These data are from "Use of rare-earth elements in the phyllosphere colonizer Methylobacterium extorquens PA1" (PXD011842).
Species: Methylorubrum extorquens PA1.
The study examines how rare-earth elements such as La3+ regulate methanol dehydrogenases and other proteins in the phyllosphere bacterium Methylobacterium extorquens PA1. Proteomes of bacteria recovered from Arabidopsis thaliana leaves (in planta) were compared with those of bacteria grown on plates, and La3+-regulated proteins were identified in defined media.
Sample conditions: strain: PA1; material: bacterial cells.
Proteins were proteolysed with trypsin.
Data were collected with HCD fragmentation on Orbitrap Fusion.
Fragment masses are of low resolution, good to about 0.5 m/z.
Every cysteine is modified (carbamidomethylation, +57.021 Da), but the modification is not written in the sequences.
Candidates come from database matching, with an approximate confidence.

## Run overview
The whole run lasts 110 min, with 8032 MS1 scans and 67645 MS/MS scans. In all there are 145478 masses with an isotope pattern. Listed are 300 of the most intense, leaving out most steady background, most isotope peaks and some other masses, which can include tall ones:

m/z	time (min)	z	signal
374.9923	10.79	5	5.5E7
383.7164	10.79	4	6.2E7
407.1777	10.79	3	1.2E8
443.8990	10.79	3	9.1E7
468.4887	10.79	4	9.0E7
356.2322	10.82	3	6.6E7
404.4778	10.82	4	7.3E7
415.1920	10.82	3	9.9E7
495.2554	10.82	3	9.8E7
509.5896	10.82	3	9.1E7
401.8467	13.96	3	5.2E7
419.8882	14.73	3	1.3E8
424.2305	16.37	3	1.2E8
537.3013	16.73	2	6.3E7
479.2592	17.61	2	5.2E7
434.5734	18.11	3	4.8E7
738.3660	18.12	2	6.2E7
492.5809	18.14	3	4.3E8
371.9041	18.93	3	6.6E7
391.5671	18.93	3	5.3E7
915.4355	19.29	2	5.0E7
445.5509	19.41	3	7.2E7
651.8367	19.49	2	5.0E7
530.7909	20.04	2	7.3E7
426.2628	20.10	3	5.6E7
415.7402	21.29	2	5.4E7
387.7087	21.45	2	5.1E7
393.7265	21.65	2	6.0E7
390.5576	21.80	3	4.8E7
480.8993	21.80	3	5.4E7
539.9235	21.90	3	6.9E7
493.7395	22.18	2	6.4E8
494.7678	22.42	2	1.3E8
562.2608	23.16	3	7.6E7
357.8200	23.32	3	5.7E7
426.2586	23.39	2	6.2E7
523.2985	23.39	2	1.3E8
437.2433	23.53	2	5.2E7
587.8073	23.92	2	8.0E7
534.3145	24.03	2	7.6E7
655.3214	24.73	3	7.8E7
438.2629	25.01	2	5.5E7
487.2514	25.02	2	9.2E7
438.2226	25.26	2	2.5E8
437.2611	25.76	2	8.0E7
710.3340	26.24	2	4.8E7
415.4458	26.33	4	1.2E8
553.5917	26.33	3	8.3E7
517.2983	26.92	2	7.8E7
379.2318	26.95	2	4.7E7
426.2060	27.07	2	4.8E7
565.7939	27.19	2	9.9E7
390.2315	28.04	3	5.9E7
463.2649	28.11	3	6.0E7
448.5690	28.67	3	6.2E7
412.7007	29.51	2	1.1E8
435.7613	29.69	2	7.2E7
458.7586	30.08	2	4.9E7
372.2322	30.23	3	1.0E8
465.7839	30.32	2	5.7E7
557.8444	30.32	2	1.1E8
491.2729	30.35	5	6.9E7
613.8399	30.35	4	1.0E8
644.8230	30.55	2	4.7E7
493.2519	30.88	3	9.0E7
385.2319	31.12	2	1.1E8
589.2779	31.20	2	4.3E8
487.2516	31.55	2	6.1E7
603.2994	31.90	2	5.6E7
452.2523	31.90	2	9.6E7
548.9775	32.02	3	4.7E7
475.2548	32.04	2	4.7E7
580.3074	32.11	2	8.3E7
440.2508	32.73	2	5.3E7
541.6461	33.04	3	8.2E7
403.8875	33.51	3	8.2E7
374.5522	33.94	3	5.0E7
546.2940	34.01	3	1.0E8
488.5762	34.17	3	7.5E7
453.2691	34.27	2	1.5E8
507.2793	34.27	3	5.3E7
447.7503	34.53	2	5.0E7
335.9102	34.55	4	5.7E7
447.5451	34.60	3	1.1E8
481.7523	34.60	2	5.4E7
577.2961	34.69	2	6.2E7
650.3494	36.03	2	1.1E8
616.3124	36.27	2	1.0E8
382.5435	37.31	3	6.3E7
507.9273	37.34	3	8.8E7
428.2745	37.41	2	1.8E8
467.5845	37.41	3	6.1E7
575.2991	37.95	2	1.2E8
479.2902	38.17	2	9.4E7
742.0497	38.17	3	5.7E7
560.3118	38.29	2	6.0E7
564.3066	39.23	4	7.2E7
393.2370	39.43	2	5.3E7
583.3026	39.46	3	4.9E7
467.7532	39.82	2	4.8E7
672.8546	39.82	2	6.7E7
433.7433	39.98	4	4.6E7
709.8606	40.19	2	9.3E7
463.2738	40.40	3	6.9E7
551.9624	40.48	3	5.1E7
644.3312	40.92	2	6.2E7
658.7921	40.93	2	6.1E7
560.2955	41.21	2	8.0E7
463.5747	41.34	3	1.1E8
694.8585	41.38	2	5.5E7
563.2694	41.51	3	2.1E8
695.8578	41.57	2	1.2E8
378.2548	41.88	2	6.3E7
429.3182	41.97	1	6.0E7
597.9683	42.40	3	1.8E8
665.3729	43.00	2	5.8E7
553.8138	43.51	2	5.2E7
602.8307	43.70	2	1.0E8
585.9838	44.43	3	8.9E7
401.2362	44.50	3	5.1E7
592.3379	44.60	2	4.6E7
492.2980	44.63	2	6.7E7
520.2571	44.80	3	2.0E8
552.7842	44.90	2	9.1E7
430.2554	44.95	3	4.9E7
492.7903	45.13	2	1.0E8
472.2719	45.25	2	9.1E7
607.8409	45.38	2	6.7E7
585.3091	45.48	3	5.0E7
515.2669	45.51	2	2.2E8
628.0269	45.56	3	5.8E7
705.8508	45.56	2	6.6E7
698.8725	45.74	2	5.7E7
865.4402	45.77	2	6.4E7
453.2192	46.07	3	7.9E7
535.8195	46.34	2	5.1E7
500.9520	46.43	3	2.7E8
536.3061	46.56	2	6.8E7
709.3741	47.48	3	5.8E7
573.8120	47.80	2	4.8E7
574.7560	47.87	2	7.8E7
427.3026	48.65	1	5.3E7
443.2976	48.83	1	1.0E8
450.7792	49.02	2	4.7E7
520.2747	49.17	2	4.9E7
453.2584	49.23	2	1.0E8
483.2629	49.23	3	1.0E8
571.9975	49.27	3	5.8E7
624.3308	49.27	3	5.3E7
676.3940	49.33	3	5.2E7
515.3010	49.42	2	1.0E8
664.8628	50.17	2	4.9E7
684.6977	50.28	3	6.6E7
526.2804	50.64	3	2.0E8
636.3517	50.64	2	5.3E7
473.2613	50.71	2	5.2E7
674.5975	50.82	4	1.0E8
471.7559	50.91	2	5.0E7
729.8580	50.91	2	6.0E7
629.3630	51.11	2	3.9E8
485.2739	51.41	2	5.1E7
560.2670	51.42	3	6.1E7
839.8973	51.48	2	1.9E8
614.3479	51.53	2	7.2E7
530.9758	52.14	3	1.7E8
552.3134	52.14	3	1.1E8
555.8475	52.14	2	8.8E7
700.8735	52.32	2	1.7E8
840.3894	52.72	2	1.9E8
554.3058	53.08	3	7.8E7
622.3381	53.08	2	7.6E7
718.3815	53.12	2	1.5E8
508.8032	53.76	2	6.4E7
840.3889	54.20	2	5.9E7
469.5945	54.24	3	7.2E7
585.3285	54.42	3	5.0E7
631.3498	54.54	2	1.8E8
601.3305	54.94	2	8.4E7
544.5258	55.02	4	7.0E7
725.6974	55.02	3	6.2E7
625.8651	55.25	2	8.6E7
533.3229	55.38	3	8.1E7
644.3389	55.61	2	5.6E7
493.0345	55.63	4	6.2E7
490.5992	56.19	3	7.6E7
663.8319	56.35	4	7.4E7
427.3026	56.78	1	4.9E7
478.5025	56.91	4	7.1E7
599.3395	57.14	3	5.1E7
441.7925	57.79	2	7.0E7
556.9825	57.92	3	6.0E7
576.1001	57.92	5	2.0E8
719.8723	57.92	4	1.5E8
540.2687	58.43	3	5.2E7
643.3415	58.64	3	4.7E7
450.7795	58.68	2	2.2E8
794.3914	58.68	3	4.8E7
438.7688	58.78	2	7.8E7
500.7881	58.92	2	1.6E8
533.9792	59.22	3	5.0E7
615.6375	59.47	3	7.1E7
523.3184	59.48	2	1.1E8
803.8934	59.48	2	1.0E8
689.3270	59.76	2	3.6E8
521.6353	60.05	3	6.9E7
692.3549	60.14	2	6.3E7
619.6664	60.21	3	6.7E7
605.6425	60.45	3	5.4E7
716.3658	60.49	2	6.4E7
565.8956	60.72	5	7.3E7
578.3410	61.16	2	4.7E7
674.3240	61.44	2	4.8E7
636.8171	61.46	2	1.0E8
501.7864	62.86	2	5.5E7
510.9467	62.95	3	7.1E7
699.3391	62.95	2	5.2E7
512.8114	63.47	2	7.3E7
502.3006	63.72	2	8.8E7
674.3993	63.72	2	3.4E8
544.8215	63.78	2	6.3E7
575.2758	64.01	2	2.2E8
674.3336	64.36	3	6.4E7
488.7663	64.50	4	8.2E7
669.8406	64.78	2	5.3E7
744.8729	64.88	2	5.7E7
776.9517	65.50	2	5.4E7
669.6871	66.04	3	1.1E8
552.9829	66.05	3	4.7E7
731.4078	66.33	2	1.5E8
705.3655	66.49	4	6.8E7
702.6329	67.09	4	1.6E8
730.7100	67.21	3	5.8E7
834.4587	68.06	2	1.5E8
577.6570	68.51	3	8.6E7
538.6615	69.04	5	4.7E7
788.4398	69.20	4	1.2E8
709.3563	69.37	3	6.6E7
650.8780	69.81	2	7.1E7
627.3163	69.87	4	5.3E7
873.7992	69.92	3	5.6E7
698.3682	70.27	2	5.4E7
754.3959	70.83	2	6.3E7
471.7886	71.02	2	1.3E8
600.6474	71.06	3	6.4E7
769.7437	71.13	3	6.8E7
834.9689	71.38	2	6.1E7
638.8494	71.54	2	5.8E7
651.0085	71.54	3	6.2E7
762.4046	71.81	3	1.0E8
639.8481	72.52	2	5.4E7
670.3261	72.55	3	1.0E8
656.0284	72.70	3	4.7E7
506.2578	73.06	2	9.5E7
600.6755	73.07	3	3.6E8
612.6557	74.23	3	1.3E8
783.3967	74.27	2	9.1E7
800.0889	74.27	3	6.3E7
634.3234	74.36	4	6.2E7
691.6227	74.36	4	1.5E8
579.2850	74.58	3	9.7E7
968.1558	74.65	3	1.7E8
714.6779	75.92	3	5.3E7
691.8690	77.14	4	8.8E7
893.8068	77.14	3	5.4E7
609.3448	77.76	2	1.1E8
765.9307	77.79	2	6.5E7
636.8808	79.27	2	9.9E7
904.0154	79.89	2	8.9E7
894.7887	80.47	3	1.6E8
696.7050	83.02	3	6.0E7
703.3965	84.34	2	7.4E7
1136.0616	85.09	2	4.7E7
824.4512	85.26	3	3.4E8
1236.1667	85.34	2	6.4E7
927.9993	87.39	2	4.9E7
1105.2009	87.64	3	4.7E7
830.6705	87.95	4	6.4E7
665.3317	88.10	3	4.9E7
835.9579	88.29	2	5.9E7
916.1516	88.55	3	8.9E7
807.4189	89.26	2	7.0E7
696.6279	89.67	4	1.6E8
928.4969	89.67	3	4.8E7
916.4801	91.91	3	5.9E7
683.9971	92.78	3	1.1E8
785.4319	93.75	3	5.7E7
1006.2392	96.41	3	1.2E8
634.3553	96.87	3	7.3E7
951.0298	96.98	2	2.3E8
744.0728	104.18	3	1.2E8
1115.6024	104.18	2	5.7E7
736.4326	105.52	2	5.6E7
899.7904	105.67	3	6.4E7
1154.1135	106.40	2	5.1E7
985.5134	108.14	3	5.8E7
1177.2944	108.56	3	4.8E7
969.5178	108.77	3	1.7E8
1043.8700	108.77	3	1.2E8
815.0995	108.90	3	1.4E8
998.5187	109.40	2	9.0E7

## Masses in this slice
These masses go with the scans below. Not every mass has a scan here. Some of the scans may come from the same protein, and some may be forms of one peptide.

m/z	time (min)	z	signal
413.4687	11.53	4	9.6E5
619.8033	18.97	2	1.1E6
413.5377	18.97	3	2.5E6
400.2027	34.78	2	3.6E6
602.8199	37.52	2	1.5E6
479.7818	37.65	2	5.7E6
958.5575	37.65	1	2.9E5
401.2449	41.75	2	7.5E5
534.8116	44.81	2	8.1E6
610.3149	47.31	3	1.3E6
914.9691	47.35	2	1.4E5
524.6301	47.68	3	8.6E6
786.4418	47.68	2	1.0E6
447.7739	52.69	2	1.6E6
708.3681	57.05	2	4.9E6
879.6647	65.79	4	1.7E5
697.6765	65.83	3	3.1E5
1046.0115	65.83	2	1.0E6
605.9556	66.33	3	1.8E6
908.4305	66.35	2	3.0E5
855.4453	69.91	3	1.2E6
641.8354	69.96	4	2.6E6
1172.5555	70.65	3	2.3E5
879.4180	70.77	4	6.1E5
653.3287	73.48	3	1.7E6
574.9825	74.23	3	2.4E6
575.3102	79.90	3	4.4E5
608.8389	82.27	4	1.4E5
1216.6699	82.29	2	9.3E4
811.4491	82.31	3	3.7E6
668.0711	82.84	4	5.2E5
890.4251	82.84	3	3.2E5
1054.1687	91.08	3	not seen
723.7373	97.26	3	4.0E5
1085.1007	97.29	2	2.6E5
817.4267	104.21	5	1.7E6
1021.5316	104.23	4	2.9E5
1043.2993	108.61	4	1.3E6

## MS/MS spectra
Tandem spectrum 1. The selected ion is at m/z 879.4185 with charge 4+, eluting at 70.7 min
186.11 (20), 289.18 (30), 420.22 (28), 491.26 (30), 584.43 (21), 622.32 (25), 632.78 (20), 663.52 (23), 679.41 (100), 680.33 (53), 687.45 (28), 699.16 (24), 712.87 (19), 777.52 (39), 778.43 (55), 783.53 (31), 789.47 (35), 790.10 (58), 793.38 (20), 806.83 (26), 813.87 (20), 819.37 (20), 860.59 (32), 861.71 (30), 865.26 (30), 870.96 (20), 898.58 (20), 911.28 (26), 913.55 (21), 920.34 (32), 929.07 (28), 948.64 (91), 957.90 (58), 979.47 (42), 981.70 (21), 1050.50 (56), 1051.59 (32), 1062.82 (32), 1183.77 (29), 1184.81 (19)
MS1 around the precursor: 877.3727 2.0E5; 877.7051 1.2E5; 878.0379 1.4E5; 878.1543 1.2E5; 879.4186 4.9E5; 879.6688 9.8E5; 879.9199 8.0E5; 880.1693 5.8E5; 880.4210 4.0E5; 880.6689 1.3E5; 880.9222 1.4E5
Candidates: {"TPGHPEYHFTTGVETTTGPLGQGVANSVGMAMGGR": 0.99}
Peaks accounted for: {"679.41": "y7", "948.64": "b18-H2O++", "957.90": "b18++", "1050.50": "y11", "778.43": "y8", "680.33": "y7 M+1", "979.47": "y10", "777.52": "b14++", "789.47": "b23+++", "1062.82": "b20++", "1051.59": "y11 M+1", "289.18": "y3", "491.26": "y5", "1183.77": "b23++", "929.07": "b17++", "420.22": "y4", "622.32": "y6", "663.52": "b12++", "584.43": "b10++", "981.70": "y21++", "712.87": "b13++"}

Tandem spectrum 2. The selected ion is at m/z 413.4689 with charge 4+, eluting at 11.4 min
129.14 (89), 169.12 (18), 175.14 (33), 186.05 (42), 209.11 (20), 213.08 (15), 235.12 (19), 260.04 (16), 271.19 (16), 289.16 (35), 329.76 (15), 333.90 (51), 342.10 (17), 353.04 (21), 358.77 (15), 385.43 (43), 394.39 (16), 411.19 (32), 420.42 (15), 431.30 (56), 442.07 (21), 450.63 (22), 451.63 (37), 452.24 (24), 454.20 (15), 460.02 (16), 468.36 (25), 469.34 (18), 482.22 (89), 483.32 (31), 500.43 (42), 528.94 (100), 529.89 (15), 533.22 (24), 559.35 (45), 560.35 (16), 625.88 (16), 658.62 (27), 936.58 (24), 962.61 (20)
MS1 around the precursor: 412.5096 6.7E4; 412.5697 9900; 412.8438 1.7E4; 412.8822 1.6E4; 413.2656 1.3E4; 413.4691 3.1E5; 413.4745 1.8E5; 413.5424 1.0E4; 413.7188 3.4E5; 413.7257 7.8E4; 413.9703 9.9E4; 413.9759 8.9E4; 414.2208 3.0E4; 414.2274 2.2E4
Candidates: {"AHSDALGPDEVKGAKR": 0.99}
Peaks accounted for: {"528.94": "y10++", "482.22": "b5", "431.30": "y4", "333.90": "y9+++", "559.35": "y5", "500.43": "y9++", "451.63": "y8++", "175.14": "y1", "411.19": "b4", "483.32": "b5 M+1", "450.63": "b14+++", "353.04": "y10+++", "209.11": "b2", "394.39": "y7++", "560.35": "y5 M+1", "329.76": "y6++", "454.20": "a5"}

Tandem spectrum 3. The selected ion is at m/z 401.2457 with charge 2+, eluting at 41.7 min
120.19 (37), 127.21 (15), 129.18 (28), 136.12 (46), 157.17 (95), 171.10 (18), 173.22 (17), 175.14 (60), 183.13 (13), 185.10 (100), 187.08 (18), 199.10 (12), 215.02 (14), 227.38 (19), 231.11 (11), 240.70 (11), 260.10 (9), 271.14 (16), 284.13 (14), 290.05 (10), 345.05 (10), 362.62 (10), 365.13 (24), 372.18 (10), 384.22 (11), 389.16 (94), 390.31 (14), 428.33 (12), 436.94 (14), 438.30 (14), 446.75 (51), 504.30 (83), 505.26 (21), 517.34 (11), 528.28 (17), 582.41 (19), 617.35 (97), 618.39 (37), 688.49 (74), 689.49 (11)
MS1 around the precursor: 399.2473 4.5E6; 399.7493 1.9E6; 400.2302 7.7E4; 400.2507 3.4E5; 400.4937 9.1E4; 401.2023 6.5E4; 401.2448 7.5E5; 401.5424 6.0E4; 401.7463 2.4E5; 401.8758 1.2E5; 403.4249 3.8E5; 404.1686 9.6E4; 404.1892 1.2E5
Candidates: {"LAIDTIR": 0.99}
Peaks accounted for: {"185.10": "b2", "617.35": "y5", "157.17": "a2", "389.16": "y3", "504.30": "y4", "688.49": "y6", "175.14": "y1", "618.39": "y5 M+1", "505.26": "y4 M+1", "271.14": "y2-NH3", "390.31": "y3 M+1", "689.49": "y6 M+1", "372.18": "y3-NH3"}

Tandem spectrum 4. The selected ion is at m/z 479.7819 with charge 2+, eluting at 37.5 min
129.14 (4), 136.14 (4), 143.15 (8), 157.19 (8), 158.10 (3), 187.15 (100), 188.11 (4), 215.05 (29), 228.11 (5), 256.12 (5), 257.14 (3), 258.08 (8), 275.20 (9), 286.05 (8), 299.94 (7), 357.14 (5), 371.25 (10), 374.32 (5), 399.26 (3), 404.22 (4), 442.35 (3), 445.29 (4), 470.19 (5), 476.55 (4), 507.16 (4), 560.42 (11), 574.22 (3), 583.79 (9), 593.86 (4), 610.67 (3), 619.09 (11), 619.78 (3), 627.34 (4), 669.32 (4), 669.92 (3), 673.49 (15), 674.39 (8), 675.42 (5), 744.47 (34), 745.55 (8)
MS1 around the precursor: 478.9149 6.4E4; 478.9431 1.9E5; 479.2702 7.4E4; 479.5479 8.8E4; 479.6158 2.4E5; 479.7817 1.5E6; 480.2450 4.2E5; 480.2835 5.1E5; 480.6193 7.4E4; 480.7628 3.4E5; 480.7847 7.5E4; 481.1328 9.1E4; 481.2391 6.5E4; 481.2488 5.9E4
Candidates: {"TLAIDAVQK": 0.99}
Peaks accounted for: {"187.15": "a2", "744.47": "y7", "215.05": "b2", "673.49": "y6", "560.42": "y5", "371.25": "a4", "275.20": "y2", "674.39": "y6 M+1", "745.55": "y7 M+1", "258.08": "a3 or y2-NH3", "286.05": "b3", "374.32": "y3", "129.14": "y1-H2O", "445.29": "y4", "399.26": "b4"}

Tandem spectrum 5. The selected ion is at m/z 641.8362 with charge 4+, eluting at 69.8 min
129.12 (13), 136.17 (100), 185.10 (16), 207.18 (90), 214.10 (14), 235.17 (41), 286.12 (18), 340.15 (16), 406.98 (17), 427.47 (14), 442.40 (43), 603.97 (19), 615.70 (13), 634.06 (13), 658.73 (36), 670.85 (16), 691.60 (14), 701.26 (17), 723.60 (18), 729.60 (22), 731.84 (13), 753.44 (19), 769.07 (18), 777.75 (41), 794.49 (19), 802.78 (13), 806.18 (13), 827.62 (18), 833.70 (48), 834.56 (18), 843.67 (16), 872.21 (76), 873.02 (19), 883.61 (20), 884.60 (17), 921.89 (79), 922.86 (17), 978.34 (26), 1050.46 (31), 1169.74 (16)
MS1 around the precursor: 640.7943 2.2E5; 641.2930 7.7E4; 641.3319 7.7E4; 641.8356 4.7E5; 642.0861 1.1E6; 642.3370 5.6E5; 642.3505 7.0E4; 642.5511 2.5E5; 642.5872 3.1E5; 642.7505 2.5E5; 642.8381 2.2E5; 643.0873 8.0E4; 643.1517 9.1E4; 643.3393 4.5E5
Candidates: {"YAGSSGSIVGMHTFGASAPIKDLLGK": 0.90}
Peaks accounted for: {"136.17": "Y immonium", "207.18": "a2", "921.89": "y18++", "872.21": "y17++", "442.40": "y8++", "777.75": "y24+++ or y15++", "235.17": "b2", "658.73": "y13++", "1050.46": "y21++", "978.34": "y19++", "729.60": "y22+++", "883.61": "y8", "753.44": "b16-H2O++", "794.49": "a9", "723.60": "b8 or y22-H2O+++", "769.07": "y15-H2O++", "1169.74": "y12", "843.67": "y16++", "806.18": "b17++", "129.12": "y1-H2O"}

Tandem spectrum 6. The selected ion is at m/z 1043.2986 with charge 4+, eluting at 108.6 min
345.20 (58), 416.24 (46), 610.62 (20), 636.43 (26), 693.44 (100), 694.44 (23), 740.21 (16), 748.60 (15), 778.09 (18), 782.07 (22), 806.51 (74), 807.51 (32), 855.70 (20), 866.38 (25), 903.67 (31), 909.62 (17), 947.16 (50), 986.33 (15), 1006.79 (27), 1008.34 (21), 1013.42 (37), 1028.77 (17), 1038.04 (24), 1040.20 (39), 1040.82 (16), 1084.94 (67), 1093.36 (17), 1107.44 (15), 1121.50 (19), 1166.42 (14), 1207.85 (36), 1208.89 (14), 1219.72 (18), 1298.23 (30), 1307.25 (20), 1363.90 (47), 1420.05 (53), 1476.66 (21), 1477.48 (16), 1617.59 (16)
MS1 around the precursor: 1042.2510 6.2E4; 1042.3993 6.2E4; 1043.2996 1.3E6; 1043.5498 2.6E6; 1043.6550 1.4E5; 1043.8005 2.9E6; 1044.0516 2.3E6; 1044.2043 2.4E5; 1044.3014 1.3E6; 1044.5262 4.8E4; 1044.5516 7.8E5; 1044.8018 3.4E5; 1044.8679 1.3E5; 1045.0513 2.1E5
Candidates: {"VADANDTHAIASALETFLQSSDRPTLIIVNSIIGYGAPTK": 0.90}
Peaks accounted for: {"693.44": "y7", "806.51": "y8", "1084.94": "b31+++", "345.20": "y3", "1420.05": "b27++", "947.16": "b27+++", "416.24": "y4", "1207.85": "b23++", "807.51": "y8 M+1", "1006.79": "y10", "636.43": "y6", "694.44": "y7 M+1", "1008.34": "b10", "1476.66": "b28++", "610.62": "y12++ or b13-H2O++", "1219.72": "y12", "909.62": "b26+++", "1028.77": "b20++", "1617.59": "b31-H2O++"}

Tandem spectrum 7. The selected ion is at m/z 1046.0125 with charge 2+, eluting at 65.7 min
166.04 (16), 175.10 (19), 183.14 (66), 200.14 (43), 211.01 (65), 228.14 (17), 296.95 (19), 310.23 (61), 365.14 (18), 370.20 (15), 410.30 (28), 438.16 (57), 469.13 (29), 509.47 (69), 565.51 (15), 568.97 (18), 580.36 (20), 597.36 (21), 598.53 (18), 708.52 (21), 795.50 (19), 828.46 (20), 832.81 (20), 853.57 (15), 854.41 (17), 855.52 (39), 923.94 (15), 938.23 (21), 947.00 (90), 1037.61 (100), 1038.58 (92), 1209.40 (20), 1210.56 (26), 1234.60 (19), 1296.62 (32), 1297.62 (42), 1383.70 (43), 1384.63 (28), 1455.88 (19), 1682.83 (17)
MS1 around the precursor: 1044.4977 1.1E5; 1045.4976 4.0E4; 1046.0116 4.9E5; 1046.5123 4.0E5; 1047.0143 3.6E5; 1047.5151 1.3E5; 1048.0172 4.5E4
Candidates: {"AQPIVQASSGDPSPSAEFFR": 0.99}
Peaks accounted for: {"509.47": "b5", "183.14": "b2-NH3", "1383.70": "y13", "200.14": "b2", "1296.62": "y12", "469.13": "y3", "1384.63": "y13 M+1", "410.30": "b4", "1210.56": "a13", "708.52": "b7", "1209.40": "y11", "580.36": "y4-H2O", "296.95": "b3", "175.10": "y1", "795.50": "b8", "854.41": "a9", "853.57": "y7"}

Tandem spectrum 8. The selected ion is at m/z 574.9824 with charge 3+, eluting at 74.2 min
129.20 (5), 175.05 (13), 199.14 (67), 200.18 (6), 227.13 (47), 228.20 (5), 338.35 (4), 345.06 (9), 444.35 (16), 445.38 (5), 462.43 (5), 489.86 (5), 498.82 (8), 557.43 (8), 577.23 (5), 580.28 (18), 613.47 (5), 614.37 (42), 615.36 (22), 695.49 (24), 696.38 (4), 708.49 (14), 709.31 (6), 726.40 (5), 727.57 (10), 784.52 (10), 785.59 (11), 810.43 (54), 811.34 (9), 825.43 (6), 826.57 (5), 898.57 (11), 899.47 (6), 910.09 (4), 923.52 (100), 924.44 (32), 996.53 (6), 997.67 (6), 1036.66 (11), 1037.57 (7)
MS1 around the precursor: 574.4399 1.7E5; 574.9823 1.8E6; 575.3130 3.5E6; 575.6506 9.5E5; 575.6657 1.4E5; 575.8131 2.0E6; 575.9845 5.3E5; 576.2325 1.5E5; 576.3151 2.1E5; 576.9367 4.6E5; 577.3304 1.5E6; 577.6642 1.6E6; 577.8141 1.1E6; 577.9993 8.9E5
Candidates: {"EHAMGSIVNGLGLVGLR": 0.99}
Peaks accounted for: {"614.37": "y6", "615.36": "y6 M+1", "444.35": "y4", "175.05": "y1", "898.57": "y9", "727.57": "y7", "784.52": "y8", "345.06": "y3", "498.82": "b10++", "557.43": "y5", "997.67": "y10", "996.53": "b10", "899.47": "y9 M+1", "825.43": "b8", "726.40": "b7", "489.86": "b10-H2O++", "445.38": "y4 M+1", "338.35": "b3"}

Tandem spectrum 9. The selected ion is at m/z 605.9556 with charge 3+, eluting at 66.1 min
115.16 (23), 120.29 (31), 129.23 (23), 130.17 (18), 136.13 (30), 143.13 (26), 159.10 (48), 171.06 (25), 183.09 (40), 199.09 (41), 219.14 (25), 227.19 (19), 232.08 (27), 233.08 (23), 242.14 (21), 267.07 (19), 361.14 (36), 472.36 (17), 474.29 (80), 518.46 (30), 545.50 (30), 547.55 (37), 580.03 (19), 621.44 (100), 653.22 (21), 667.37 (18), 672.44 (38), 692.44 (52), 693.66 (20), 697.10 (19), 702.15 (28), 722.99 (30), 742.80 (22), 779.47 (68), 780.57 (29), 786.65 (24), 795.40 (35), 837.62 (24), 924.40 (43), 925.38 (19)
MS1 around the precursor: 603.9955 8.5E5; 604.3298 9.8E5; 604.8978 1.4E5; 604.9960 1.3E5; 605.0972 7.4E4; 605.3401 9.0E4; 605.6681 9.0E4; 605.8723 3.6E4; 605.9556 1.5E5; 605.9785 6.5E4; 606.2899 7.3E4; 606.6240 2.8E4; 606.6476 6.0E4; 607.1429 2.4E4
Candidates: {"AADAEHAEELSAFLEGR": 0.99}
Peaks accounted for: {"621.44": "y5", "474.29": "y4", "779.47": "y7", "692.44": "y6", "924.40": "b9", "361.14": "y3", "795.40": "b8", "120.29": "F immonium", "780.57": "y7 M+1", "232.08": "y2", "143.13": "b2", "837.62": "y15++", "115.16": "a2", "925.38": "b9 M+1"}

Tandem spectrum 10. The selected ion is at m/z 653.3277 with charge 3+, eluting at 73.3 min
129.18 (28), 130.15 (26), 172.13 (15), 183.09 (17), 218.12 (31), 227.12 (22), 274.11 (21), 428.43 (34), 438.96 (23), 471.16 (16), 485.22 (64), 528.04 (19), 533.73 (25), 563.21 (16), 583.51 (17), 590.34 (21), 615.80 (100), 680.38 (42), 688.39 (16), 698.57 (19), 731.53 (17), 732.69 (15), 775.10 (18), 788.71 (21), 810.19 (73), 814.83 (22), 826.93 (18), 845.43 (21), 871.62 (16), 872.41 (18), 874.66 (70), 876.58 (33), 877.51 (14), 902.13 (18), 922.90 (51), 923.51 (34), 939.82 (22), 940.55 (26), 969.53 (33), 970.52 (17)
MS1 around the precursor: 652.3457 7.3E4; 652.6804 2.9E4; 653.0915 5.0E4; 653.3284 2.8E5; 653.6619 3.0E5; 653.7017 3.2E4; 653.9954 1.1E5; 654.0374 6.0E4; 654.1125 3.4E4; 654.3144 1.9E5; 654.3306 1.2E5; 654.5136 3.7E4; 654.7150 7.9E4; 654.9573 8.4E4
Candidates: {"LPEGWDRDIPVFEADAK": 0.99}
Peaks accounted for: {"615.80": "y16+++", "810.19": "y14++", "874.66": "y15++", "485.22": "b8++", "922.90": "y16++", "680.38": "y6", "969.53": "b8", "876.58": "y8", "218.12": "y2", "129.18": "y1-H2O", "438.96": "y8++", "590.34": "b10++", "698.57": "b6", "583.51": "b5 or y15+++", "970.52": "b8 M+1", "688.39": "y12++", "877.51": "y8 M+1"}

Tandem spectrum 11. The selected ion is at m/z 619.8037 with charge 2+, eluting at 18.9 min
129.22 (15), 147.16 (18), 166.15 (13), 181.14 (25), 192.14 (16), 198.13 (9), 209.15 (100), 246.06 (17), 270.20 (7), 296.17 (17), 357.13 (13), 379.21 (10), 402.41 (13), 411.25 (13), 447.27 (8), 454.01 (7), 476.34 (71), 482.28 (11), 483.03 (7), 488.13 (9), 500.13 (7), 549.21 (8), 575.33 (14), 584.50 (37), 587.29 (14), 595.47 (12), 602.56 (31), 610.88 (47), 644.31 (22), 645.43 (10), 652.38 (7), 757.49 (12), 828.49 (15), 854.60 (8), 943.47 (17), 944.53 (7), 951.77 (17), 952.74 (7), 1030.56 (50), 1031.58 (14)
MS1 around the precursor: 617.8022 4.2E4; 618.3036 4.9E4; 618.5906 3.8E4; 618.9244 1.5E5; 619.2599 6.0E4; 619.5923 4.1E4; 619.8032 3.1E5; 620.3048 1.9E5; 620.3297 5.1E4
Compared with scan 2, the neutral mass is about 412.25 Da lighter. The peaks in common include that scan's b2, b4 and b5. Shifted by that mass: scan 2's y5 to 147.16 (y1 here).
Candidates: {"AHSDALGPDEVK": 0.99}
Peaks accounted for: {"209.15": "b2", "1030.56": "y10", "610.88": "p-H2O++", "584.50": "y11++", "181.14": "a2", "644.31": "y6", "147.16": "y1", "943.47": "y9", "296.17": "b3", "192.14": "b2-NH3", "129.22": "y1-H2O", "828.49": "y8", "1031.58": "y10 M+1", "587.29": "y5", "575.33": "y11-H2O++", "411.25": "b4", "757.49": "y7", "595.47": "b6", "482.28": "b5", "645.43": "y6 M+1", "379.21": "y7++", "652.38": "b7", "944.53": "y9 M+1"}

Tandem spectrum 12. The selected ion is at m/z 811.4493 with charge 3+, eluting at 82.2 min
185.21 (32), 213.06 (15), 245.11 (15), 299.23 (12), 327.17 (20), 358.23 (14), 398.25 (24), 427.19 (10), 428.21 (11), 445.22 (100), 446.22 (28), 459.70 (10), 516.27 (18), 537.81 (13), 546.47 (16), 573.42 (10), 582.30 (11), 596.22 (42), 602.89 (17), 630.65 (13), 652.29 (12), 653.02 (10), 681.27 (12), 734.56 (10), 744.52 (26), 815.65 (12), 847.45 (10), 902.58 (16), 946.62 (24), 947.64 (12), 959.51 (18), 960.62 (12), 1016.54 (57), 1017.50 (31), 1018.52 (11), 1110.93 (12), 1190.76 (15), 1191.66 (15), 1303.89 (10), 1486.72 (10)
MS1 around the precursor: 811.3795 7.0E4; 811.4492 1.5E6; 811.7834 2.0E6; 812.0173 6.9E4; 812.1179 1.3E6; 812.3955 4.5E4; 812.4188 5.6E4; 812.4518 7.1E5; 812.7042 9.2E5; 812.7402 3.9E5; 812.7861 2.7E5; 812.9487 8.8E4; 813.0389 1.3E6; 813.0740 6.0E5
Candidates: {"VLNAIAQHVPFLLGGSADLAPSNK": 0.99}
Peaks accounted for: {"445.22": "y4", "1016.54": "y11", "596.22": "b11++", "185.21": "a2", "1017.50": "y11 M+1", "446.22": "y4 M+1", "744.52": "y7", "398.25": "b4", "946.62": "b9", "327.17": "b3", "516.27": "y5", "959.51": "y10", "902.58": "y9 or b18++", "1190.76": "b11", "213.06": "b2", "947.64": "b9 M+1", "1110.93": "y22++", "652.29": "b12++", "815.65": "y8", "960.62": "y10 M+1", "299.23": "a3", "428.21": "y4-NH3", "582.30": "b6", "427.19": "y4-H2O", "1303.89": "b12", "847.45": "b8", "1486.72": "y15"}

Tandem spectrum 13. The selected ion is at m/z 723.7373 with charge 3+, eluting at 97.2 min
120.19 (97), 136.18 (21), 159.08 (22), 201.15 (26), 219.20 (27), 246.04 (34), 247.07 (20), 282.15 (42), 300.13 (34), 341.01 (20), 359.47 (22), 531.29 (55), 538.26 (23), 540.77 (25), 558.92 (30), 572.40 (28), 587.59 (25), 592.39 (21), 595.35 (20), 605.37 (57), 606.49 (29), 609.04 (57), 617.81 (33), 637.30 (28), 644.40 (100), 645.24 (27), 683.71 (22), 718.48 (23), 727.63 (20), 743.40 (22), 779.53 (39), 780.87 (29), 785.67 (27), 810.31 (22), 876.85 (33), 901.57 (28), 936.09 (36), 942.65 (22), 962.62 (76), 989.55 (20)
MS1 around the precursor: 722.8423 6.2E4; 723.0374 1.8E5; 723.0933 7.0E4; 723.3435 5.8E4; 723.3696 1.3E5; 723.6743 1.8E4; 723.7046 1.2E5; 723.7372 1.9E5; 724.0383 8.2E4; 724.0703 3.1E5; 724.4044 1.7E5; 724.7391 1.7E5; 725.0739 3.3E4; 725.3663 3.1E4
Candidates: {"FVLSAGHASMLLYGLLHLAR": 0.90}
Peaks accounted for: {"120.19": "F immonium", "962.62": "b18++", "605.37": "b12-H2O++", "609.04": "y5", "779.53": "y7", "246.04": "y2", "780.87": "b15++", "219.20": "a2", "942.65": "y8", "136.18": "Y immonium"}

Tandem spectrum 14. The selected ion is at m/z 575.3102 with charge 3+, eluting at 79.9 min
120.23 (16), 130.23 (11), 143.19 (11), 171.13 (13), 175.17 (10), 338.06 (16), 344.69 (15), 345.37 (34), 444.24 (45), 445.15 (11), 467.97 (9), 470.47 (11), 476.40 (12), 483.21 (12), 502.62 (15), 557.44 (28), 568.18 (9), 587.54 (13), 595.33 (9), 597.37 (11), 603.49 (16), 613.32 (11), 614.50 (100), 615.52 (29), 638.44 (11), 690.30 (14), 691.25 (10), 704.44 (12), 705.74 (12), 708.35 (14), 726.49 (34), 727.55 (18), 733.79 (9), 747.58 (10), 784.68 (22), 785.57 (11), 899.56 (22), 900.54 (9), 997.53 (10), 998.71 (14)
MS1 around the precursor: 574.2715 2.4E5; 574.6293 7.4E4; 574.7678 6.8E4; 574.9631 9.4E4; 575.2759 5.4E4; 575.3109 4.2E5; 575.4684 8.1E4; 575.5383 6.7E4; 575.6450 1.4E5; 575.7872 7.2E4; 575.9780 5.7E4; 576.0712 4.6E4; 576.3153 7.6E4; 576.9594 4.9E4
Relative to scan 8, the neutral mass is about 0.98 Da heavier. Shared peaks include scan 8's b3, b7, y1, y3, y4, y5, y6 and y8.
Candidates: {"EHAMGSIVN[Deamidated]GLGLVGLR": 0.95}
Peaks accounted for: {"614.50": "y6", "444.24": "y4", "345.37": "y3", "726.49": "b7", "615.52": "y6 M+1", "557.44": "y5", "899.56": "y9", "784.68": "y8", "338.06": "b3", "998.71": "y10", "690.30": "b14++", "708.35": "b7-H2O", "597.37": "y6-NH3", "785.57": "y8 M+1", "445.15": "y4 M+1", "613.32": "b6", "175.17": "y1", "997.53": "b10", "900.54": "y9 M+1", "595.33": "b6-H2O"}

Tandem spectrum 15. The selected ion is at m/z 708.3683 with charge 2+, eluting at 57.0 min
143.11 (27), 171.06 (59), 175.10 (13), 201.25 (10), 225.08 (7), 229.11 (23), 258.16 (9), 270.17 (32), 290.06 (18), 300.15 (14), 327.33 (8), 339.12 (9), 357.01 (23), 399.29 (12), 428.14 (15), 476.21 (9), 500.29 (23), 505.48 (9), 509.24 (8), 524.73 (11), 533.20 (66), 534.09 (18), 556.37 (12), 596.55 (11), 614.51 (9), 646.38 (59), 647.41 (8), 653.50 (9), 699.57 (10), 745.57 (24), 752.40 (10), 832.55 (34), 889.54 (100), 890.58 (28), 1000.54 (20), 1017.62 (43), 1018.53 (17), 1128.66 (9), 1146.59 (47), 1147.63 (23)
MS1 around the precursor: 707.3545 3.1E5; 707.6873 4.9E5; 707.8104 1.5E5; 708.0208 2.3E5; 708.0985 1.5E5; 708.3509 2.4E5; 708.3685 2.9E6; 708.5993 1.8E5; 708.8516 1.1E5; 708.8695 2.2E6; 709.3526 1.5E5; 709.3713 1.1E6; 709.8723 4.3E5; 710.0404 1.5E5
Candidates: {"VAVEQGSVIGWDR": 0.99}
Peaks accounted for: {"889.54": "y8", "533.20": "y4", "171.06": "b2", "646.38": "y5", "1146.59": "y10", "1017.62": "y9", "832.55": "y7", "270.17": "b3", "890.58": "y8 M+1", "143.11": "a2", "745.57": "y6", "500.29": "y9-H2O++", "1147.63": "y10 M+1", "1000.54": "y9-NH3", "290.06": "y2", "534.09": "y4 M+1", "1018.53": "y9 M+1", "175.10": "y1", "399.29": "b4", "556.37": "a6", "699.57": "p-H2O++", "752.40": "b8-H2O", "614.51": "y11-H2O++", "476.21": "y3", "1128.66": "y10-H2O", "653.50": "b7-H2O", "647.41": "y5 M+1"}

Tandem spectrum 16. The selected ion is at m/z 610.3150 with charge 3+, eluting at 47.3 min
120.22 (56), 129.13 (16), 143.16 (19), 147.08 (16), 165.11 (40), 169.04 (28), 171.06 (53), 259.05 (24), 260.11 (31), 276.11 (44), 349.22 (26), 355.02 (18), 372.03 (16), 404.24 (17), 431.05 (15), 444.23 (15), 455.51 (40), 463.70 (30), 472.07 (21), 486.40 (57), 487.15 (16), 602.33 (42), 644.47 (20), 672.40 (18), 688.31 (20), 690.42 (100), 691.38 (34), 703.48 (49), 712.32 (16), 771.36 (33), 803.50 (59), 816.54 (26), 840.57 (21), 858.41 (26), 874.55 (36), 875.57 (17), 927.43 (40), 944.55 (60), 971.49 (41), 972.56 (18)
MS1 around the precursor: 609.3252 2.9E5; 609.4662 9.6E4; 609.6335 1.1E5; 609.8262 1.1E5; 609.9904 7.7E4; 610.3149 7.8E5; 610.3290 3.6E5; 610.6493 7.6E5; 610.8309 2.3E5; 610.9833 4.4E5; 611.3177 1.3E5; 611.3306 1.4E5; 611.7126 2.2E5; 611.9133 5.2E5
Candidates: {"VAEKDGGNSPAISLDDIK": 0.90}
Peaks accounted for: {"690.42": "y6", "803.50": "y7", "486.40": "y9++", "171.06": "b2", "971.49": "y9", "874.55": "y8", "691.38": "y6 M+1", "771.36": "b8", "260.11": "y2", "858.41": "b9", "143.16": "a2", "672.40": "y6-H2O", "972.56": "y9 M+1", "875.57": "y8 M+1", "129.13": "y1-H2O", "147.08": "y1"}

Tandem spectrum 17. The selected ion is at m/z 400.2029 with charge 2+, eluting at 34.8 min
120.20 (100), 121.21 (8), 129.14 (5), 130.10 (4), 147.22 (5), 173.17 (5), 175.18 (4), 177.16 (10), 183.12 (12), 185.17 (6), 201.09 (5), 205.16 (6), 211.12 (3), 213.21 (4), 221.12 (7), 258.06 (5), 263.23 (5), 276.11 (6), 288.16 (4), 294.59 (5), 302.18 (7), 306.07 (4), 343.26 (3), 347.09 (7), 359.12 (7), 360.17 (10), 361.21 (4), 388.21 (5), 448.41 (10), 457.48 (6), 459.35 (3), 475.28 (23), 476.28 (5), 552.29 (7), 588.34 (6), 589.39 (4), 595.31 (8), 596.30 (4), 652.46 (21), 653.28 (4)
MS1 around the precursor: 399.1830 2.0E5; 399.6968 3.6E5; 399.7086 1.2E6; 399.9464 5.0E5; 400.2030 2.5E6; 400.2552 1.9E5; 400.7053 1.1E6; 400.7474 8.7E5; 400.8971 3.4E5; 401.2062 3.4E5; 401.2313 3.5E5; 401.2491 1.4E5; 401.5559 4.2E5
Candidates: {"FGFTAEK": 0.95}
Peaks accounted for: {"652.46": "y6", "177.16": "a2", "448.41": "y4", "595.31": "y5", "347.09": "y3", "205.16": "b2", "276.11": "y2", "129.14": "y1-H2O", "147.22": "y1", "596.30": "y5 M+1"}

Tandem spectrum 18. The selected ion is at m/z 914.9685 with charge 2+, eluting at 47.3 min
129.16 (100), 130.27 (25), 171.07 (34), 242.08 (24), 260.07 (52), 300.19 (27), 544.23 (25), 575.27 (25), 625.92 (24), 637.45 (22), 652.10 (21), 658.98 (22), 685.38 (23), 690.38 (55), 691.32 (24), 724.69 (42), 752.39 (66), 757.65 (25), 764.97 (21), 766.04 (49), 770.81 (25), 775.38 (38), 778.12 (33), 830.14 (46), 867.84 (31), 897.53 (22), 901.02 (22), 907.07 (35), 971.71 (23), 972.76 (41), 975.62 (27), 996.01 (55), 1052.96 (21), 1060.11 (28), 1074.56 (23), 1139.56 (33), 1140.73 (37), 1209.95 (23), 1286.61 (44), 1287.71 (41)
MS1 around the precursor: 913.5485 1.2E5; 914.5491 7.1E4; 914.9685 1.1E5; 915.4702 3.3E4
The same neutral mass as scan 16, at another charge and at about the same time. Recurring here: scan 16's b2, y2, y6 and y9.
Candidates: {"VAEKDGGNSPAISLDDIK": 0.90}
Peaks accounted for: {"129.16": "y1-H2O", "690.38": "y6", "260.07": "y2", "830.14": "y16++", "1286.61": "y13", "1287.71": "y13 M+1", "171.07": "b2", "1139.56": "b12", "300.19": "b3", "691.32": "y6 M+1", "242.08": "y2-H2O", "971.71": "y9"}

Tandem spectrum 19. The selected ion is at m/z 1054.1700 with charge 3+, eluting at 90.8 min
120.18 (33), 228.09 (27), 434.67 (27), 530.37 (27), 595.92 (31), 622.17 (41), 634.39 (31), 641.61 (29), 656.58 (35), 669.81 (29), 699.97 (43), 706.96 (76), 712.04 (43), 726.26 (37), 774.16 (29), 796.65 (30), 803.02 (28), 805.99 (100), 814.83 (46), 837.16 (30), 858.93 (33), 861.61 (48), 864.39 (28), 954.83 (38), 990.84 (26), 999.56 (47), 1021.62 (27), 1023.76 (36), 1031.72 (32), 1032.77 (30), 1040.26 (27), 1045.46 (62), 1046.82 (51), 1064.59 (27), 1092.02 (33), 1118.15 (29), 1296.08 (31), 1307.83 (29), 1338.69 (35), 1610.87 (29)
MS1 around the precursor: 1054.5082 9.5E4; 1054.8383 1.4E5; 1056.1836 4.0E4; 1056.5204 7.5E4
Candidates: {"RAYGWPEDSEFLVPDGVYDTFADGIGKR": 0.90}
Peaks accounted for: {"805.99": "y15++", "1045.46": "b9-NH3", "699.97": "y13++", "726.26": "b12++", "1338.69": "b11", "120.18": "F immonium", "634.39": "b5", "1610.87": "y15", "669.81": "b11++", "228.09": "b2", "530.37": "y5"}

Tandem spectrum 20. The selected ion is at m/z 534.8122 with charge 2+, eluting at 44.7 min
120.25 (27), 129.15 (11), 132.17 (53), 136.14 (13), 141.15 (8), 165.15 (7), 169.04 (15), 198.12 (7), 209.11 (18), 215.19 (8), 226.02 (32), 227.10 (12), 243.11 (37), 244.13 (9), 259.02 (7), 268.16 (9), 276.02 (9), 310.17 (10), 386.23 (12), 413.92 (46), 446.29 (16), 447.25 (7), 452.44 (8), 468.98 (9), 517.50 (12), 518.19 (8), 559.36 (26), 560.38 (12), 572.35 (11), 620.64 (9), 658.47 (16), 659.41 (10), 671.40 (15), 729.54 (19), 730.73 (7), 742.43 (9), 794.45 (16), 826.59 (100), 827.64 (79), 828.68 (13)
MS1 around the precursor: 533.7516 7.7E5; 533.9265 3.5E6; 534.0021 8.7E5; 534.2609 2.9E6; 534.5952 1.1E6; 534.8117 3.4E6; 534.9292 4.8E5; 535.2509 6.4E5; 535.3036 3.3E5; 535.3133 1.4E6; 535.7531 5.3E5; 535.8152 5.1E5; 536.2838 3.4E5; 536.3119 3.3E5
Candidates: {"NQPAVLALSR": 0.99}
Peaks accounted for: {"826.59": "y8", "413.92": "y8++", "243.11": "b2", "226.02": "b2-NH3", "559.36": "y5", "729.54": "y7", "658.47": "y6", "446.29": "y4", "560.38": "y5 M+1", "468.98": "y9-H2O++", "215.19": "a2", "730.73": "y7 M+1"}

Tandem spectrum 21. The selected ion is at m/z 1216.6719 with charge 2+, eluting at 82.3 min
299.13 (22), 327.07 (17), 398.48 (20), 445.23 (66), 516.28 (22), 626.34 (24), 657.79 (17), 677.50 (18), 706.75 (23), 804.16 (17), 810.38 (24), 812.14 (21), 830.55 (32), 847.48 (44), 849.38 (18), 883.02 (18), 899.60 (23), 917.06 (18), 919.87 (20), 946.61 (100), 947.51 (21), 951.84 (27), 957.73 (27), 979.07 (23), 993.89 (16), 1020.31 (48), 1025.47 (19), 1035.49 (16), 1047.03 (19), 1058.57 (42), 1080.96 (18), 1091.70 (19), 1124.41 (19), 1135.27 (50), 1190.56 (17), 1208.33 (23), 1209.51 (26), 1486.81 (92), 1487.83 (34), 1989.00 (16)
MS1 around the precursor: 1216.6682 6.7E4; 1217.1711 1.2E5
Same neutral mass as scan 12, at another charge and at about the same time. Shared peaks include that scan's b3, b8, b9, b11, y4, y5 and y15.
Candidates: {"VLNAIAQHVPFLLGGSADLAPSNK": 0.90}
Peaks accounted for: {"946.61": "b9", "1486.81": "y15", "445.23": "y4", "847.48": "b8", "1487.83": "y15 M+1", "830.55": "b8-NH3", "516.28": "y5", "299.13": "a3", "947.51": "b9 M+1", "1025.47": "b10-H2O", "917.06": "y18-H2O++", "327.07": "b3", "1190.56": "b11"}

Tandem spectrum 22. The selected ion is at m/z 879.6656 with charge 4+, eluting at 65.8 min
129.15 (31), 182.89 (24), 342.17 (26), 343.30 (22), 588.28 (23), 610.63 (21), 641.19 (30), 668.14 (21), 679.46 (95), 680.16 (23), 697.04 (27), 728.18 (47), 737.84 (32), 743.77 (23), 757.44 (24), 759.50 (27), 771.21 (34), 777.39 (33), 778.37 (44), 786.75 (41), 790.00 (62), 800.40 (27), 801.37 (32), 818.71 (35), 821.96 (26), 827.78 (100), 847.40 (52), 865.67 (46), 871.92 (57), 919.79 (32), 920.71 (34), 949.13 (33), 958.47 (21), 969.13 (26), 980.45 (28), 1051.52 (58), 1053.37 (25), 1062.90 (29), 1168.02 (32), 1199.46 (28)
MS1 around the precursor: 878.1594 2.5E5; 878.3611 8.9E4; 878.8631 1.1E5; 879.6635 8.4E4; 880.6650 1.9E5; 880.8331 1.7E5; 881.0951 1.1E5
Against scan 1, the neutral mass is about 0.99 Da heavier. Shared peaks include scan 1's b14++, b20++, y7 and y8.
Candidates: {"TPGHPEYHFTTGVETTTGPLGQGVAN[Deamidated]SVGMAMGGR": 0.90}
Peaks accounted for: {"679.46": "y7", "1051.52": "y11", "728.18": "b21+++", "865.67": "y9", "778.37": "y8", "777.39": "b14++", "1062.90": "b20++", "980.45": "y10", "697.04": "y15++"}

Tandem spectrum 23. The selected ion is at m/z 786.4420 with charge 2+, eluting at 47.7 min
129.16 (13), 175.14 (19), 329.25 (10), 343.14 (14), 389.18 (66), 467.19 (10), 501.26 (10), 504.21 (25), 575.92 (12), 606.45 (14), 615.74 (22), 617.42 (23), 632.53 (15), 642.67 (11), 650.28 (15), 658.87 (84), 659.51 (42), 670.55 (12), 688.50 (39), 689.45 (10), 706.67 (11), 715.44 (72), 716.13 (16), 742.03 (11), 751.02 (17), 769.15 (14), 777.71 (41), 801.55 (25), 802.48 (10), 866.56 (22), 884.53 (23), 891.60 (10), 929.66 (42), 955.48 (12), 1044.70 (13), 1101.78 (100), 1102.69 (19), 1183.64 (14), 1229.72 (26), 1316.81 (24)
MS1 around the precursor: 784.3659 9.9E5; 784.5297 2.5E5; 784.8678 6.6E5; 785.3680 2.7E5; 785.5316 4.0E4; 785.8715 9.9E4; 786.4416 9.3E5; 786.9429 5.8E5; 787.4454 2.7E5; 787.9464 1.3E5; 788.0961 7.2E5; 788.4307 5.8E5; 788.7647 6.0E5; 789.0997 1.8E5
Compared with scan 3, this peptide measures about 770.39 Da heavier. Recurring here: that scan's y1, y3, y4, y5 and y6. Shifted by that mass: scan 3's b2 to 955.48 (b10 here).
Candidates: {"AALSQGDKLAIDTIR": 0.99}
Peaks accounted for: {"1101.78": "y10", "658.87": "y12++", "715.44": "y13++", "389.18": "y3", "929.66": "y8", "777.71": "p-H2O++", "688.50": "y6", "1229.72": "y11", "504.21": "y4", "801.55": "y7", "1316.81": "y12", "884.53": "b9", "617.42": "y5", "615.74": "y11++", "866.56": "b9-H2O", "175.14": "y1", "1102.69": "y10 M+1", "751.02": "y14++", "343.14": "b4", "1183.64": "b12", "606.45": "y11-H2O++", "1044.70": "y9", "955.48": "b10", "706.67": "y13-H2O++", "742.03": "y14-H2O++", "689.45": "y6 M+1", "802.48": "y7 M+1"}

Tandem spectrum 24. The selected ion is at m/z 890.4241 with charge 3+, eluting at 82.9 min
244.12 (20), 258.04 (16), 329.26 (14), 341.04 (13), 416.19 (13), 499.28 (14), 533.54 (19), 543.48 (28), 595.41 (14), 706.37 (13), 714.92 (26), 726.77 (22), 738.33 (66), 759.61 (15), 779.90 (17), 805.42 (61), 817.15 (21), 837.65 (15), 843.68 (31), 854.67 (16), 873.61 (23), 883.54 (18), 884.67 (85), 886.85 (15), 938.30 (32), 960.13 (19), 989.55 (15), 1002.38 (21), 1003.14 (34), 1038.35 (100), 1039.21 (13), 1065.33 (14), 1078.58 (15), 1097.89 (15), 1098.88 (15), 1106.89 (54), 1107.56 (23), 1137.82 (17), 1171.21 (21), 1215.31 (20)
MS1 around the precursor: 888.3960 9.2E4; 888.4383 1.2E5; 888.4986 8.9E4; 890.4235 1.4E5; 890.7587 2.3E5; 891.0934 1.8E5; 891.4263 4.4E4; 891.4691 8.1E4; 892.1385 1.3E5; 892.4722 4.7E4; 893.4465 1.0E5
Candidates: {"AADAEHAEELSAFLEGRLPEGWDR": 0.99}
Peaks accounted for: {"1038.35": "y18++", "884.67": "p-H2O+++", "738.33": "y12++ or y19+++", "1106.89": "y19++", "938.30": "y16++", "543.48": "y9++", "873.61": "y15++", "1002.38": "y17++", "817.15": "y14++", "1171.21": "y20++", "258.04": "b3", "595.41": "b6", "329.26": "b4"}

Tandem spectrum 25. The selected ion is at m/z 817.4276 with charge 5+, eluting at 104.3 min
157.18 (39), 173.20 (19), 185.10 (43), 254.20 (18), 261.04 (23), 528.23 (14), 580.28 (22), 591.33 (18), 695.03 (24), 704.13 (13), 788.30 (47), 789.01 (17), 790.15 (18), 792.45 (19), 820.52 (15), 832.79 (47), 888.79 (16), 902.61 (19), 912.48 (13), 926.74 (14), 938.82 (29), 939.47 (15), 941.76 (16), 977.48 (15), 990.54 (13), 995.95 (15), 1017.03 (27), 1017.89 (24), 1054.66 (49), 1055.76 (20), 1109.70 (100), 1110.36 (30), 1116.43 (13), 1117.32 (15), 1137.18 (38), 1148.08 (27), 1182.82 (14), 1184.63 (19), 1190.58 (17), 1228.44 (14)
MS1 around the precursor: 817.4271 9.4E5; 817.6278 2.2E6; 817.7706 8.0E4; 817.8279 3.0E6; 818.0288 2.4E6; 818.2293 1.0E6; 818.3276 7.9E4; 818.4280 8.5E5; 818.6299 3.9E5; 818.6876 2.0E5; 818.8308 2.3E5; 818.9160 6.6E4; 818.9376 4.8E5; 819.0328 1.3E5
Candidates: {"LASLMELPVFHIFTHDSIGVGEDGPTHQPVEQILSLR": 0.90}
Peaks accounted for: {"1109.70": "y30+++", "1054.66": "y9", "788.30": "y14++", "185.10": "b2", "157.18": "a2 or y1-H2O", "938.82": "y17++", "1055.76": "y9 M+1", "254.20": "b3-H2O", "888.79": "b25+++", "939.47": "y8-H2O", "926.74": "b16++", "1182.82": "y10", "1116.43": "y21++"}

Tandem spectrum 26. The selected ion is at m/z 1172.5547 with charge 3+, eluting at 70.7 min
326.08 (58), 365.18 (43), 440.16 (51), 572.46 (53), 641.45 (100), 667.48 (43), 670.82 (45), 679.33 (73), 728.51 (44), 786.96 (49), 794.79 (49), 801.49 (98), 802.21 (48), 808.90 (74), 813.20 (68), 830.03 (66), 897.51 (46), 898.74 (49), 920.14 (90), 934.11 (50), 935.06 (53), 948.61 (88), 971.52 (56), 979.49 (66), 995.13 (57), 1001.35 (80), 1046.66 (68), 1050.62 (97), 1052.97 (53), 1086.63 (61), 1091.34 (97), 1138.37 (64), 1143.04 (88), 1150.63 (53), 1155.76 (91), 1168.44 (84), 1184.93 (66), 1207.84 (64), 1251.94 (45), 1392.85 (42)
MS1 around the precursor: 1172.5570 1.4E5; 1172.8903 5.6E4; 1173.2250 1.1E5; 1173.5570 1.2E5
Candidates: {"TPGHPEYHFTTGVETTTGPLGQGVANSVGMAMGGR picked at isotope +1": 0.60, "other": 0.40}
Peaks accounted for: {"801.49": "y17++", "1091.34": "b21++", "1050.62": "y11", "679.33": "y7", "830.03": "y18++", "979.49": "y10"}

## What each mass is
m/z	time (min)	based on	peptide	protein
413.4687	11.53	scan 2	AHSDALGPDEVKGAKR	Transketolase (B7KTA9)
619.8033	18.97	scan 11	AHSDALGPDEVK	Transketolase (B7KTA9)
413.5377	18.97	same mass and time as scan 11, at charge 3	AHSDALGPDEVK	Transketolase (B7KTA9)
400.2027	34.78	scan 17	FGFTAEK	Transketolase (B7KTA9)
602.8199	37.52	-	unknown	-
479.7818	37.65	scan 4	TLAIDAVQK	Transketolase (B7KTA9)
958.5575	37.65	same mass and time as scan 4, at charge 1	TLAIDAVQK	Transketolase (B7KTA9)
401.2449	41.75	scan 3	LAIDTIR	Transketolase (B7KTA9)
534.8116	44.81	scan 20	NQPAVLALSR	Transketolase (B7KTA9)
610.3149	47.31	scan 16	VAEKDGGNSPAISLDDIK	Transketolase (B7KTA9)
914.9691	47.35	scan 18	VAEKDGGNSPAISLDDIK	Transketolase (B7KTA9)
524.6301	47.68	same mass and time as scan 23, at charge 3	AALSQGDKLAIDTIR	Transketolase (B7KTA9)
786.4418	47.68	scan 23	AALSQGDKLAIDTIR	Transketolase (B7KTA9)
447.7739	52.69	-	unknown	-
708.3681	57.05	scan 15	VAVEQGSVIGWDR	Transketolase (B7KTA9)
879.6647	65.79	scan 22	TPGHPEYHFTTGVETTTGPLGQGVAN[Deamidated]SVGMAMGGR	Transketolase (B7KTA9)
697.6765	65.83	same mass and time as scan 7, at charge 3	AQPIVQASSGDPSPSAEFFR	Uncharacterized protein (A0AAX3WH19)
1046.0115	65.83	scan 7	AQPIVQASSGDPSPSAEFFR	Uncharacterized protein (A0AAX3WH19)
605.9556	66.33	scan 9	AADAEHAEELSAFLEGR	Transketolase (B7KTA9)
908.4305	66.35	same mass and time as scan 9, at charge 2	AADAEHAEELSAFLEGR	Transketolase (B7KTA9)
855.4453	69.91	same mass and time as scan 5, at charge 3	YAGSSGSIVGMHTFGASAPIKDLLGK	Transketolase (B7KTA9)
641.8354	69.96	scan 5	YAGSSGSIVGMHTFGASAPIKDLLGK	Transketolase (B7KTA9)
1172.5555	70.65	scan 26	TPGHPEYHFTTGVETTTGPLGQGVANSVGMAMGGR picked at isotope +1 (uncertain)	Transketolase (B7KTA9), if the peptide is right
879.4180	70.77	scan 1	TPGHPEYHFTTGVETTTGPLGQGVANSVGMAMGGR	Transketolase (B7KTA9)
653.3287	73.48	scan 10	LPEGWDRDIPVFEADAK	Transketolase (B7KTA9)
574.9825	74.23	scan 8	EHAMGSIVNGLGLVGLR	Transketolase (B7KTA9)
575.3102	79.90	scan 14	EHAMGSIVN[Deamidated]GLGLVGLR	Transketolase (B7KTA9)
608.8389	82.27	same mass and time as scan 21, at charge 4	VLNAIAQHVPFLLGGSADLAPSNK	Transketolase (B7KTA9)
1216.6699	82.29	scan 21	VLNAIAQHVPFLLGGSADLAPSNK	Transketolase (B7KTA9)
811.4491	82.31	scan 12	VLNAIAQHVPFLLGGSADLAPSNK	Transketolase (B7KTA9)
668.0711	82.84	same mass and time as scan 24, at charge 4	AADAEHAEELSAFLEGRLPEGWDR	Transketolase (B7KTA9)
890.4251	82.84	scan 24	AADAEHAEELSAFLEGRLPEGWDR	Transketolase (B7KTA9)
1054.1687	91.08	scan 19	RAYGWPEDSEFLVPDGVYDTFADGIGKR	Transketolase (B7KTA9)
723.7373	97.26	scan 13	FVLSAGHASMLLYGLLHLAR	Transketolase (B7KTA9)
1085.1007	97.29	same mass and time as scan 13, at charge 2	FVLSAGHASMLLYGLLHLAR	Transketolase (B7KTA9)
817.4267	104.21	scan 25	LASLMELPVFHIFTHDSIGVGEDGPTHQPVEQILSLR	Transketolase (B7KTA9)
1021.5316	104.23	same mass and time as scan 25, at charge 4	LASLMELPVFHIFTHDSIGVGEDGPTHQPVEQILSLR	Transketolase (B7KTA9)
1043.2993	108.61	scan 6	VADANDTHAIASALETFLQSSDRPTLIIVNSIIGYGAPTK	Transketolase (B7KTA9)

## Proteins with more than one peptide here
- Scans 1, 2, 3, 4, 5, 6, 8, 9, 10, 11, 12, 13, 14, 15, 16, 17, 18, 19, 20, 21, 22, 23, 24 and 25: 20 peptides of Transketolase (Mchl_4964, B7KTA9, Methylorubrum extorquens). These scans cover residues 10-33, 72-109, 118-152, 236-275, 281-323, 340-373, 384-407, 434-450, 469-505, 533-542 and 632-677 of its 691 residues. Scan 26 may belong here too.